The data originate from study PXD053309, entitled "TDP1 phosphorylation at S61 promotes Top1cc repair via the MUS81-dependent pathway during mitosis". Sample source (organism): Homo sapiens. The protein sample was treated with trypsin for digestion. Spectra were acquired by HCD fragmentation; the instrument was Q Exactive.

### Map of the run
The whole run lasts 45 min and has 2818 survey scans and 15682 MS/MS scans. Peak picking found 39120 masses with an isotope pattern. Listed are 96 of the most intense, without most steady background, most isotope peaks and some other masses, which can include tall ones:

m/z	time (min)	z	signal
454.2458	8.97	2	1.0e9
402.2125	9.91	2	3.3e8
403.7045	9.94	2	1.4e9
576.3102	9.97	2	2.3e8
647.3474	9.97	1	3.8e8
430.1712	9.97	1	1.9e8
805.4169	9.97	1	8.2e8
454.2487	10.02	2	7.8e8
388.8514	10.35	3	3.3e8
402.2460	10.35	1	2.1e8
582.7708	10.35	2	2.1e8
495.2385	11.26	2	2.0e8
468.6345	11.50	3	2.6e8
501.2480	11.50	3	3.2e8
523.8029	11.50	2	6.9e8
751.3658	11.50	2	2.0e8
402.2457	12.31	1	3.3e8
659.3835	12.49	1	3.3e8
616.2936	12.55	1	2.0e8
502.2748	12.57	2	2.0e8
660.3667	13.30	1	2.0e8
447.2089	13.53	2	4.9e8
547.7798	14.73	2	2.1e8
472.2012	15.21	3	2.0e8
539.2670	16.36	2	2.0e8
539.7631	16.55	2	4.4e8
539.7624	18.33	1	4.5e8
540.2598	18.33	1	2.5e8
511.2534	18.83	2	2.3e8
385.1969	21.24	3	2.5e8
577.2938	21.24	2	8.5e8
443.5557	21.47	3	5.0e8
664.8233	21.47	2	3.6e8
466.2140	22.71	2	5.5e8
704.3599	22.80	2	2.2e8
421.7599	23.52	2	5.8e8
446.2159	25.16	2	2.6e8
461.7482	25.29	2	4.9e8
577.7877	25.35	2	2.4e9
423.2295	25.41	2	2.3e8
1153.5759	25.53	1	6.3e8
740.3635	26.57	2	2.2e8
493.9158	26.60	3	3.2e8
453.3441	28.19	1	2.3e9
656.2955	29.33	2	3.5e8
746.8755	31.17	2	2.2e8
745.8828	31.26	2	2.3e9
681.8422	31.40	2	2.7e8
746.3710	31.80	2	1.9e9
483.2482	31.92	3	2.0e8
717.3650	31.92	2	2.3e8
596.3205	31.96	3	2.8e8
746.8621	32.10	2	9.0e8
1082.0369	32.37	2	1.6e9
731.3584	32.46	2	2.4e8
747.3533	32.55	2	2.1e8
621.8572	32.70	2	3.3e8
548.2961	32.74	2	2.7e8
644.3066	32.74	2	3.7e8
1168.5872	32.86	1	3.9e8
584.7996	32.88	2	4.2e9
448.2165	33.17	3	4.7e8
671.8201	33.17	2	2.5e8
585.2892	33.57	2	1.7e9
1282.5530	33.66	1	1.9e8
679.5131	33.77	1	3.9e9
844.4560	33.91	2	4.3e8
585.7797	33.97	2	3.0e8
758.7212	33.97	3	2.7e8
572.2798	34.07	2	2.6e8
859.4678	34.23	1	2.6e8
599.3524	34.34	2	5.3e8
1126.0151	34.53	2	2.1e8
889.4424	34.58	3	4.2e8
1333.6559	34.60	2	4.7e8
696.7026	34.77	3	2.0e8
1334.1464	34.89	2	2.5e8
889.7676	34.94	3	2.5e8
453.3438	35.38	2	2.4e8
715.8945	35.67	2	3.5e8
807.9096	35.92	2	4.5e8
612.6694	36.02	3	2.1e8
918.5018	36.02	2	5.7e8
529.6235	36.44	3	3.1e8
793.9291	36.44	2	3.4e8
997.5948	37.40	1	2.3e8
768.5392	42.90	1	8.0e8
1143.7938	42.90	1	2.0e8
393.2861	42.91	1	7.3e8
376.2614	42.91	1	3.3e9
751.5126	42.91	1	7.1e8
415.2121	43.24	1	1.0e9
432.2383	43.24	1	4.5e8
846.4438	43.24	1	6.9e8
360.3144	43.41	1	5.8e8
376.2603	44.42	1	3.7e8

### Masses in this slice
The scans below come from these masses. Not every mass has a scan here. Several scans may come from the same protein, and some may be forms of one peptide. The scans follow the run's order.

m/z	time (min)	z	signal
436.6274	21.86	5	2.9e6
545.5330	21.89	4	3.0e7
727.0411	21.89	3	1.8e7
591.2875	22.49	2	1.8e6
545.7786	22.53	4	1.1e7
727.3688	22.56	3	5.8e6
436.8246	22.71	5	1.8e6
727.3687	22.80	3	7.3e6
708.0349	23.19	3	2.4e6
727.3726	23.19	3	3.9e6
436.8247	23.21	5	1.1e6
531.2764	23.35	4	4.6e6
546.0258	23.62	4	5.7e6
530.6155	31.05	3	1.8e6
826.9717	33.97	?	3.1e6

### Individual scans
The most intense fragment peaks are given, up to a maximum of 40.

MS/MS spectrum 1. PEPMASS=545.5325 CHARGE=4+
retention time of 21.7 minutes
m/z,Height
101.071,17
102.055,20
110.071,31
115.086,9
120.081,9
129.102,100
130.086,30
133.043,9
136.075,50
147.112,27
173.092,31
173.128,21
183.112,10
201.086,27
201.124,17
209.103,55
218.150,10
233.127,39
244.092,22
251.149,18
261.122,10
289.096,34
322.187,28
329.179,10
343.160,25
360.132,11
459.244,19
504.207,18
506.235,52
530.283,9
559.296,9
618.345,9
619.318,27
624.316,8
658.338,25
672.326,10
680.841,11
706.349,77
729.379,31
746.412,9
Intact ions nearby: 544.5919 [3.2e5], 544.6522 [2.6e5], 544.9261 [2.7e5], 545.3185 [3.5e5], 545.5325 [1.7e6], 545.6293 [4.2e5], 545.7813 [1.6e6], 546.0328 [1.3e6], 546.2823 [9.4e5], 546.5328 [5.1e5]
Peptide: AHLHAQAKPYENISLC(cam)QAK [secure, 99%]
From: Tyrosyl-DNA phosphodiesterase 1 (TDP1, Q9NUW8)
Annotated peaks: 129.102: y1-H2O, 706.349: y6, 209.103: b2, 506.235: y4, 136.075: immonium Y, 233.127: internal-PY-CO, 289.096: internal-C(cam)Q, 110.071: immonium H, 729.379: b7, 130.086: y1-NH3, 322.187: b3, 619.318: y5, 147.112: y1, 658.338: b6, 244.092: internal-EN, 102.055: immonium E, 459.244: b4, 251.149: internal-HL, 504.207: internal-PYEN, 201.124: y2-NH3, 101.071: immonium Q, 680.841: b12^2+, 360.132: internal-C(cam)QA, 329.179: y3-NH3, 261.122: internal-PY, 672.326: b12-NH3^2+, 218.150: y2, 530.283: b5, 133.043: immonium C(cam), 559.296: b10^2+

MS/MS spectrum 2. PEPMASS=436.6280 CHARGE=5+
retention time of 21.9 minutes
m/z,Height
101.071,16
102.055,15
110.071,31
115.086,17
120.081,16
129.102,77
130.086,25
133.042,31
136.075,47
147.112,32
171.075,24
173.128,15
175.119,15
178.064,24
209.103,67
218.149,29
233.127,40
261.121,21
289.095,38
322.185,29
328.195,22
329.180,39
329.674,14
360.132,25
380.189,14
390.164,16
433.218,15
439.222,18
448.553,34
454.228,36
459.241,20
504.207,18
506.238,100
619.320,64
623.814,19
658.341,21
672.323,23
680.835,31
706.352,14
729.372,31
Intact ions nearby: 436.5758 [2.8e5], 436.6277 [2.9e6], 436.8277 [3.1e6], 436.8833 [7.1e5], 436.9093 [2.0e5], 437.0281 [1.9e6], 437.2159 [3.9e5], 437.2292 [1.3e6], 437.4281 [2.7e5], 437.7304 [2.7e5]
Same neutral mass as scan 1, at another charge and at about the same time. Shared peaks include that scan's b6, b7, b12^2+, y1, y2, y4, y5 and y6.
Peptide: AHLHAQAKPYENISLC(cam)QAK [secure, 99%]
From: Tyrosyl-DNA phosphodiesterase 1 (TDP1, Q9NUW8)
Annotated peaks: 506.238: y4, 129.102: y1-H2O, 209.103: b2, 619.320: y5, 136.075: immonium Y, 233.127: internal-PY-CO, 329.180: y3-NH3, 289.095: internal-C(cam)Q, 454.228: b12^3+, 147.112: y1, 133.042: immonium C(cam), 110.071: immonium H, 729.372: b7, 680.835: b12^2+, 322.185: b3, 218.149: y2, 130.086: y1-NH3, 360.132: internal-C(cam)QA, 672.323: b12-NH3^2+, 328.195: y3-H2O, 658.341: b6, 261.121: internal-PY, 459.241: b4, 623.814: b11^2+, 504.207: internal-PYEN, 390.164: internal-PYE, 101.071: immonium Q, 433.218: precursor-NH3^5+, 102.055: immonium E, 706.352: y6, 329.674: b6^2+

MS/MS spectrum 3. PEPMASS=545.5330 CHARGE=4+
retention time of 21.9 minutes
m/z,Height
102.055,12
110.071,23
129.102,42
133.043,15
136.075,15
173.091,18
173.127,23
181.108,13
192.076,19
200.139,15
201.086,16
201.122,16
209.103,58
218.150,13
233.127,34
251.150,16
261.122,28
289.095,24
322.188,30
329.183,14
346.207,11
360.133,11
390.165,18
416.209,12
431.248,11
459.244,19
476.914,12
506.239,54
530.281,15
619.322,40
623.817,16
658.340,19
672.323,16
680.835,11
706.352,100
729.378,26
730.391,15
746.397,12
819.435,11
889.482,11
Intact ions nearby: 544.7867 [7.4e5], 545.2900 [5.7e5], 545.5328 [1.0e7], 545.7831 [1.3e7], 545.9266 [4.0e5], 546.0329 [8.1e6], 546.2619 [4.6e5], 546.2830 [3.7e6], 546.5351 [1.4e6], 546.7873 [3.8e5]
The same neutral mass as scan 2, in a different charge state and at about the same time. Recurring here: that scan's b6, b7, b11^2+, b12^2+, y2, y4, y5 and y6.
Peptide: AHLHAQAKPYENISLC(cam)QAK [secure, 99%]
From: Tyrosyl-DNA phosphodiesterase 1 (TDP1, Q9NUW8)
Annotated peaks: 706.352: y6, 209.103: b2, 506.239: y4, 129.102: y1-H2O, 619.322: y5, 233.127: internal-PY-CO, 322.188: b3, 261.122: internal-PY, 729.378: b7, 289.095: internal-C(cam)Q, 110.071: immonium H, 459.244: b4, 658.340: b6, 390.165: internal-PYE, 623.817: b11^2+, 201.122: y2-NH3, 251.150: internal-HL, 672.323: b12-NH3^2+, 136.075: immonium Y, 530.281: b5, 200.139: y2-H2O, 133.043: immonium C(cam), 329.183: y3-NH3, 218.150: y2, 181.108: a2, 102.055: immonium E, 680.835: b12^2+, 346.207: y3, 819.435: y7, 360.133: internal-C(cam)QA, 431.248: a4

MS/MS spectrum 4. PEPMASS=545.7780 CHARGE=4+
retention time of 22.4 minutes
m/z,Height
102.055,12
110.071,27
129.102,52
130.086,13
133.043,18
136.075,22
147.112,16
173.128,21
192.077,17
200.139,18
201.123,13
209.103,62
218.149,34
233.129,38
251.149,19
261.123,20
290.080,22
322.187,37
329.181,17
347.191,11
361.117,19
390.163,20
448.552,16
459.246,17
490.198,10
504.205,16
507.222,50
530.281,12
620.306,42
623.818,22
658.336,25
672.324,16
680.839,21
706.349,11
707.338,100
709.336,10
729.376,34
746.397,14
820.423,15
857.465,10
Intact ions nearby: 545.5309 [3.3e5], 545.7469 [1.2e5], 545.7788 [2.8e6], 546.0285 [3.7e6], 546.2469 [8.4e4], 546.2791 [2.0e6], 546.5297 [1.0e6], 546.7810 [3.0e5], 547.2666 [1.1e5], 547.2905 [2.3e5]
Relative to scan 2, this peptide measures about 0.98 Da heavier. The peaks in common include scan 2's b3, b4, b6, b7, b11^2+, b12^2+, y1 and y2. Moved by the same mass: that scan's y4 to 507.222, y5 to 620.306, y6 to 707.338.
Peptide: AHLHAQAKPYENISLC(cam)Q(deam)AK [secure, 99%]
From: Tyrosyl-DNA phosphodiesterase 1 (TDP1, Q9NUW8)
Annotated peaks: 707.338: y6, 209.103: b2, 129.102: y1-H2O, 507.222: y4, 620.306: y5, 233.129: internal-PY-CO, 322.187: b3, 729.376: b7, 218.149: y2, 110.071: immonium H, 658.336: b6, 136.075: immonium Y, 623.818: b11^2+, 290.080: internal-C(cam)Q(deam), 680.839: b12^2+, 390.163: internal-PYE, 261.123: internal-PY, 361.117: internal-C(cam)Q(deam)A, 251.149: internal-HL, 133.043: immonium C(cam), 200.139: y2-H2O, 329.181: y3-H2O, 459.246: b4, 504.205: internal-PYEN, 672.324: b12-NH3^2+, 147.112: y1, 820.423: y7, 130.086: y1-NH3, 201.123: y2-NH3, 530.281: b5, 102.055: immonium E, 347.191: y3, 490.198: y4-NH3, 857.465: b8

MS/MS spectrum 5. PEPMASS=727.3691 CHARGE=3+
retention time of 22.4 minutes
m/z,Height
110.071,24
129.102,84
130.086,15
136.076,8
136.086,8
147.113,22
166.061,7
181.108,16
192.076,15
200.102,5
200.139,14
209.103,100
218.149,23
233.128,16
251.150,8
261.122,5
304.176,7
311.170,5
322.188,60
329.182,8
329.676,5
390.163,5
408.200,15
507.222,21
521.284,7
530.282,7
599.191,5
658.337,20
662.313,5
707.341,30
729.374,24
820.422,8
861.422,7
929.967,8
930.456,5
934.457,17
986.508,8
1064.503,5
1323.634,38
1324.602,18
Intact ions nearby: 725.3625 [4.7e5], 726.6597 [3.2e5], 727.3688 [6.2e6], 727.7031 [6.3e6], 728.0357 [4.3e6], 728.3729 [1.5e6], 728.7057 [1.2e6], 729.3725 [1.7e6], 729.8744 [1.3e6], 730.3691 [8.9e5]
The same neutral mass as scan 4, in a different charge state and at about the same time. Shared peaks include that scan's b5, b6, b7, y1, y2, y4, y6 and y7.
Peptide: AHLHAQAKPYENISLC(cam)Q(deam)AK [secure, 99%]
From: Tyrosyl-DNA phosphodiesterase 1 (TDP1, Q9NUW8)
Annotated peaks: 209.103: b2, 129.102: y1-H2O, 322.188: b3, 1323.634: y11, 707.341: y6, 110.071: immonium H, 729.374: b7, 218.149: y2, 147.113: y1, 507.222: y4, 658.337: b6, 934.457: y8, 233.128: internal-PY-CO, 181.108: a2, 408.200: internal-HAQA, 130.086: y1-NH3, 200.139: y2-H2O, 329.182: y3-H2O, 136.076: immonium Y, 929.967: y16^2+, 251.150: internal-HL, 986.508: y17^2+, 820.422: y7, 530.282: b5, 304.176: b3-H2O, 861.422: y15^2+, 390.163: internal-PYE, 329.676: b6^2+, 261.122: internal-PY, 662.313: y11^2+, 200.102: internal-AQ

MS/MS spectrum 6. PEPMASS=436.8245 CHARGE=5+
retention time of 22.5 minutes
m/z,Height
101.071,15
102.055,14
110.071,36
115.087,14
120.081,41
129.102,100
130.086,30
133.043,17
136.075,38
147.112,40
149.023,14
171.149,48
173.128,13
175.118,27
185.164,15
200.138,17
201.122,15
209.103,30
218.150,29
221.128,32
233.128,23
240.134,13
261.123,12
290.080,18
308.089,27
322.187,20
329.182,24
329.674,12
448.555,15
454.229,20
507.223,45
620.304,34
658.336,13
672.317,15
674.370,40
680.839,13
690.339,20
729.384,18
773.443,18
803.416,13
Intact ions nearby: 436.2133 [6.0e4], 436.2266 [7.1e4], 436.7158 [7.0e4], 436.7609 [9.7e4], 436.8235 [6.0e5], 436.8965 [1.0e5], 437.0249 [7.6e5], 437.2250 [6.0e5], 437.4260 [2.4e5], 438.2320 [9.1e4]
The same neutral mass as scan 5, in a different charge state and at about the same time. Recurring here: that scan's b2, b3, b6, b6^2+, b7, y1, y2 and y4.
Peptide: AHLHAQAKPYENISLC(cam)Q(deam)AK [secure, 99%]
From: Tyrosyl-DNA phosphodiesterase 1 (TDP1, Q9NUW8)
Annotated peaks: 129.102: y1-H2O, 507.223: y4, 147.112: y1, 136.075: immonium Y, 110.071: immonium H, 620.304: y5, 209.103: b2, 130.086: y1-NH3, 218.150: y2, 329.182: y3-H2O, 233.128: internal-PY-CO, 322.187: b3, 454.229: b12^3+, 729.384: b7, 290.080: internal-C(cam)Q(deam), 133.043: immonium C(cam), 200.138: y2-H2O, 201.122: y2-NH3, 101.071: immonium Q, 102.055: immonium E, 658.336: b6, 680.839: b12^2+, 261.123: internal-PY, 329.674: b6^2+

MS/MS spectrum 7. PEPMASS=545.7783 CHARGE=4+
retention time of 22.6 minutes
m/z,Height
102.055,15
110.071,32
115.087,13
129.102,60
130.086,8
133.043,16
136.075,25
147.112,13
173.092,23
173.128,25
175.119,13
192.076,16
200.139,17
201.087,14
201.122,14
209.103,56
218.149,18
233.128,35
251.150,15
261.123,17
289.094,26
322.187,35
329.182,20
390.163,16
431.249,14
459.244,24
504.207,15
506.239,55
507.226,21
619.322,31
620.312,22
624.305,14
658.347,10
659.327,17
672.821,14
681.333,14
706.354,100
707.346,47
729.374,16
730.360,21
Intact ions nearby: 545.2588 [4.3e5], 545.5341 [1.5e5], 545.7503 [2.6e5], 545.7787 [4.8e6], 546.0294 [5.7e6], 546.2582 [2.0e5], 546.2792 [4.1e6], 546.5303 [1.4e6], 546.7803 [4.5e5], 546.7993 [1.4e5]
The same precursor as scan 4 and at about the same time. A modification may sit on another residue here, which would move the fragments between the two sites. Recurring here: scan 4's b2, b3, b4, y1 and y2.
Peptide: AHLHAQ(deam)AKPYENISLC(cam)QAK [favoured, 75%]; alternatively AHLHAQAKPYEN(deam)ISLC(cam)QAK [outside chance, 15%]
From: Tyrosyl-DNA phosphodiesterase 1 (TDP1, Q9NUW8)
Annotated peaks (first sequence): 706.354: y6, 129.102: y1-H2O, 209.103: b2, 506.239: y4, 233.128: internal-PY-CO, 322.187: b3, 110.071: immonium H, 619.322: y5, 289.094: internal-C(cam)Q, 136.075: immonium Y, 459.244: b4, 173.092: internal-AQ(deam)-CO, 620.312: y16^3+, 730.360: b7, 329.182: y3-NH3, 218.149: y2, 659.327: b6, 261.123: internal-PY, 200.139: y2-H2O, 133.043: immonium C(cam), 390.163: internal-PYE, 102.055: immonium E, 504.207: internal-PYEN, 251.150: internal-HL, 681.333: b12^2+, 431.249: a4, 672.821: b12-NH3^2+, 624.305: b11^2+, 201.122: y2-NH3, 201.087: internal-AQ(deam), 147.112: y1, 130.086: y1-NH3

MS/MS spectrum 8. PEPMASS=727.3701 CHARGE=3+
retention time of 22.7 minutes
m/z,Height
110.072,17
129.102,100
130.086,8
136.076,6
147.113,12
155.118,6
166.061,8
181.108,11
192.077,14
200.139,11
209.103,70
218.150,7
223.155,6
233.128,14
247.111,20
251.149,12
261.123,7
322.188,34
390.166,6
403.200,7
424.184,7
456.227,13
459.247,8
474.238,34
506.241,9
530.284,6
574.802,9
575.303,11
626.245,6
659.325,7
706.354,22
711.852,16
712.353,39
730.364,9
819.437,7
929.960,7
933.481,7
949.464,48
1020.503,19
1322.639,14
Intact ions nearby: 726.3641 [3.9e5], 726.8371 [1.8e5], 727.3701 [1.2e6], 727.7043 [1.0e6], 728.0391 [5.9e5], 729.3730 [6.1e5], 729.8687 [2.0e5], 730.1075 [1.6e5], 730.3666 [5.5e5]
The same neutral mass as scan 6, at another charge and at about the same time. A modification may sit on another residue here, which would move the fragments between the two sites. The peaks in common include that scan's b2, b3, y1 and y2.
Peptide: AHLHAQ(deam)AKPYENISLC(cam)QAK [secure, 98%]
From: Tyrosyl-DNA phosphodiesterase 1 (TDP1, Q9NUW8)
Annotated peaks: 129.102: y1-H2O, 209.103: b2, 712.353: b7-H2O, 474.238: internal-ISLC(cam), 322.188: b3, 706.354: y6, 110.072: immonium H, 1322.639: y11, 233.128: internal-PY-CO, 147.113: y1, 251.149: internal-HL, 181.108: a2, 200.139: y2-H2O, 730.364: b7, 506.241: y4, 459.247: b4, 130.086: y1-NH3, 218.150: y2, 929.960: y16^2+, 659.325: b6, 819.437: y7, 933.481: y8, 261.123: internal-PY, 530.284: b5, 223.155: internal-HL-CO, 390.166: internal-PYE, 136.076: immonium Y

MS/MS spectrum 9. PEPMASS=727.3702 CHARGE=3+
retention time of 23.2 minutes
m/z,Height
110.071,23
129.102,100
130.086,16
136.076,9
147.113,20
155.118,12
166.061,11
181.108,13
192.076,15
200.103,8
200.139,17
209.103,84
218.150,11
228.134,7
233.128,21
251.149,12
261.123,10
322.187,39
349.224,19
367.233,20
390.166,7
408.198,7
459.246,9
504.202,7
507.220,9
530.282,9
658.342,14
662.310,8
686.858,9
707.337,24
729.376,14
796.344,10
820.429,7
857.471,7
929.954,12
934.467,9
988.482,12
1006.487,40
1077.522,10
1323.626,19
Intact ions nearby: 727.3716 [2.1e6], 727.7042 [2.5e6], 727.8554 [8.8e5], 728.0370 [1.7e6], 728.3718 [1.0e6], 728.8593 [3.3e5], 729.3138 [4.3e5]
The same precursor as scan 8 and at about the same time. A modification may sit on another residue here, which would move the fragments between the two sites. Recurring here: scan 8's b2, b3, b4, b5, y1, y2 and y16^2+.
Peptide: AHLHAQAKPYENISLC(cam)Q(deam)AK [secure, 99%]
From: Tyrosyl-DNA phosphodiesterase 1 (TDP1, Q9NUW8)
Annotated peaks: 129.102: y1-H2O, 209.103: b2, 322.187: b3, 707.337: y6, 110.071: immonium H, 233.128: internal-PY-CO, 147.113: y1, 1323.626: y11, 200.139: y2-H2O, 130.086: y1-NH3, 729.376: b7, 658.342: b6, 181.108: a2, 251.149: internal-HL, 929.954: y16^2+, 218.150: y2, 261.123: internal-PY, 934.467: y8, 530.282: b5, 459.246: b4, 507.220: y4, 136.076: immonium Y, 200.103: internal-AQ, 662.310: y11^2+, 408.198: internal-HAQA, 390.166: internal-PYE, 820.429: y7, 228.134: internal-NI, 857.471: b8

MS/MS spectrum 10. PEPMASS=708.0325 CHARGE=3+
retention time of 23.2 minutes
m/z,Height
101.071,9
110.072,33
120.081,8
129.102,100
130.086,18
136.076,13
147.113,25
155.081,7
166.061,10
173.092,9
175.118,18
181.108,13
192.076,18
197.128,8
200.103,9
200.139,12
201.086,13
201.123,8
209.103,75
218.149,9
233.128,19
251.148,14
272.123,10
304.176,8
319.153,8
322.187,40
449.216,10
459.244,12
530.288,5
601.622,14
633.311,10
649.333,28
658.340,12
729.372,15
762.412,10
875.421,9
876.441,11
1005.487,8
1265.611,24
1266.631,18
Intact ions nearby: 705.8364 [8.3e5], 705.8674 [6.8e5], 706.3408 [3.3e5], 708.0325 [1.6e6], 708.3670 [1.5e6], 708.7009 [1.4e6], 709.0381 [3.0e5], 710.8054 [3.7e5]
Compared with scan 1, this peptide measures about 57.03 Da lighter. Recurring here: that scan's b2, b3, b4, b5, b6, b7, y1 and y2. Shifted by that mass: scan 1's y4 to 449.216, y6 to 649.333.
Peptide: AHLHAQAKPYENISLCQAK [secure, 99%]
From: Tyrosyl-DNA phosphodiesterase 1 (TDP1, Q9NUW8)
Annotated peaks: 129.102: y1-H2O, 209.103: b2, 322.187: b3, 110.072: immonium H, 649.333: y6, 147.113: y1, 1265.611: y11, 130.086: y1-NH3, 729.372: b7, 251.148: internal-HL, 181.108: a2, 136.076: immonium Y, 459.244: b4, 658.340: b6, 200.139: y2-H2O, 449.216: y4, 633.311: y11^2+, 762.412: y7, 200.103: internal-AQ, 218.149: y2, 101.071: immonium Q, 1005.487: y9, 304.176: b3-H2O, 201.123: y2-NH3, 530.288: b5

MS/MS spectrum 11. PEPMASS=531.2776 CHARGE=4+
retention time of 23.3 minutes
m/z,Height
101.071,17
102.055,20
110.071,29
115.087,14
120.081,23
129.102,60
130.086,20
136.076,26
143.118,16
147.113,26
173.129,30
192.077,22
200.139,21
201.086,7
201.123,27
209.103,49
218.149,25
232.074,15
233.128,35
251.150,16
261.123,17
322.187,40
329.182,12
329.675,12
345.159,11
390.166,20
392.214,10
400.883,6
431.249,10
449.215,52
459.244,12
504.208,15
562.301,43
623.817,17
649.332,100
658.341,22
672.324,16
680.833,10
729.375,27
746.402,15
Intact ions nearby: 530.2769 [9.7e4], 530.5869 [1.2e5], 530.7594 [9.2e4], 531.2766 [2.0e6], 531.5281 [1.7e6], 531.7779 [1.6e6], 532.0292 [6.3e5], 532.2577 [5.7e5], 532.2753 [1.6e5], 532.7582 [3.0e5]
The same neutral mass as scan 10, in a different charge state and at about the same time. Recurring here: that scan's b3, b4, b6, b7, y1, y2, y4 and y6.
Peptide: AHLHAQAKPYENISLCQAK [secure, 99%]
From: Tyrosyl-DNA phosphodiesterase 1 (TDP1, Q9NUW8)
Annotated peaks: 649.332: y6, 129.102: y1-H2O, 449.215: y4, 209.103: b2, 562.301: y5, 322.187: b3, 233.128: internal-PY-CO, 110.071: immonium H, 201.123: y2-NH3, 729.375: b7, 136.076: immonium Y, 147.113: y1, 218.149: y2, 658.341: b6, 200.139: y2-H2O, 130.086: y1-NH3, 102.055: immonium E, 390.166: internal-PYE, 623.817: b11^2+, 261.123: internal-PY, 101.071: immonium Q, 251.150: internal-HL, 672.324: b12-NH3^2+, 232.074: internal-CQ, 504.208: internal-PYEN, 459.244: b4, 329.182: y3-NH3, 329.675: b6^2+, 345.159: internal-LCQ, 431.249: a4, 680.833: b12^2+

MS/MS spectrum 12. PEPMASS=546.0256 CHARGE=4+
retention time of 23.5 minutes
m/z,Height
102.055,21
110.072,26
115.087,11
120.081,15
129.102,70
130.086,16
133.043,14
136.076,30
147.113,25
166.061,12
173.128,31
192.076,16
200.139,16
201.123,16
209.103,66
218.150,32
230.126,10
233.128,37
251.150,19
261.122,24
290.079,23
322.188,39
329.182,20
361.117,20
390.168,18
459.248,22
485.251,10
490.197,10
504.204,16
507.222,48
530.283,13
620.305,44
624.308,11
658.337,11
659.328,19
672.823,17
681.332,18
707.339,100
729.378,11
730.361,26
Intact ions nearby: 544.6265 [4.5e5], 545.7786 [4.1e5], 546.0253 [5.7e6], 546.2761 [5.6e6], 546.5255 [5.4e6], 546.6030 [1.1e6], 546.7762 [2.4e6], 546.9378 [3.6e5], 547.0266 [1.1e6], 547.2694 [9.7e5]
Compared with scan 9, the neutral mass is about 0.98 Da heavier. Recurring here: that scan's b2, b3, b4, b5, y1, y2, y4 and y6. Shifted by that mass: that scan's b6 to 659.328, b7 to 730.361.
Peptide: AHLHAQ(deam)AKPYENISLC(cam)Q(deam)AK [favoured, 70%]; alternatively AHLHAQAKPYEN(deam)ISLC(cam)Q(deam)AK [outside chance, 15%]
From: Tyrosyl-DNA phosphodiesterase 1 (TDP1, Q9NUW8)
Annotated peaks (first sequence): 707.339: y6, 129.102: y1-H2O, 209.103: b2, 507.222: y4, 620.305: y5, 322.188: b3, 233.128: internal-PY-CO, 218.150: y2, 136.076: immonium Y, 110.072: immonium H, 730.361: b7, 147.113: y1, 261.122: internal-PY, 290.079: internal-C(cam)Q(deam), 459.248: b4, 102.055: immonium E, 329.182: y3-H2O, 361.117: internal-C(cam)Q(deam)A, 251.150: internal-HL, 659.328: b6, 390.168: internal-PYE, 681.332: b12^2+, 672.823: b12-NH3^2+, 130.086: y1-NH3, 504.204: internal-PYEN, 200.139: y2-H2O, 201.123: y2-NH3, 133.043: immonium C(cam), 530.283: b5, 658.337: y17^3+, 624.308: b11^2+, 490.197: y4-NH3, 230.126: b4^2+

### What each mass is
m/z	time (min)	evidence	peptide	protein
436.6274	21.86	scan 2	AHLHAQAKPYENISLC(cam)QAK	TDP1
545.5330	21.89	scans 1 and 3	AHLHAQAKPYENISLC(cam)QAK	TDP1
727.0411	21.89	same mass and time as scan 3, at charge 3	AHLHAQAKPYENISLC(cam)QAK	TDP1
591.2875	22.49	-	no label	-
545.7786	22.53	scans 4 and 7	AHLHAQAKPYENISLC(cam)Q(deam)AK	TDP1
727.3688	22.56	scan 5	AHLHAQAKPYENISLC(cam)Q(deam)AK	TDP1
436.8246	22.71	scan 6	AHLHAQAKPYENISLC(cam)Q(deam)AK	TDP1
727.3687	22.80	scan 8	AHLHAQ(deam)AKPYENISLC(cam)QAK	TDP1
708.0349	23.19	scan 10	AHLHAQAKPYENISLCQAK	TDP1
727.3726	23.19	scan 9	AHLHAQAKPYENISLC(cam)Q(deam)AK	TDP1
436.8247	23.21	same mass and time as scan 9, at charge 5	AHLHAQAKPYENISLC(cam)Q(deam)AK	TDP1
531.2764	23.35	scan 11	AHLHAQAKPYENISLCQAK	TDP1
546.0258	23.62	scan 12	AHLHAQ(deam)AKPYENISLC(cam)Q(deam)AK (site uncertain)	TDP1
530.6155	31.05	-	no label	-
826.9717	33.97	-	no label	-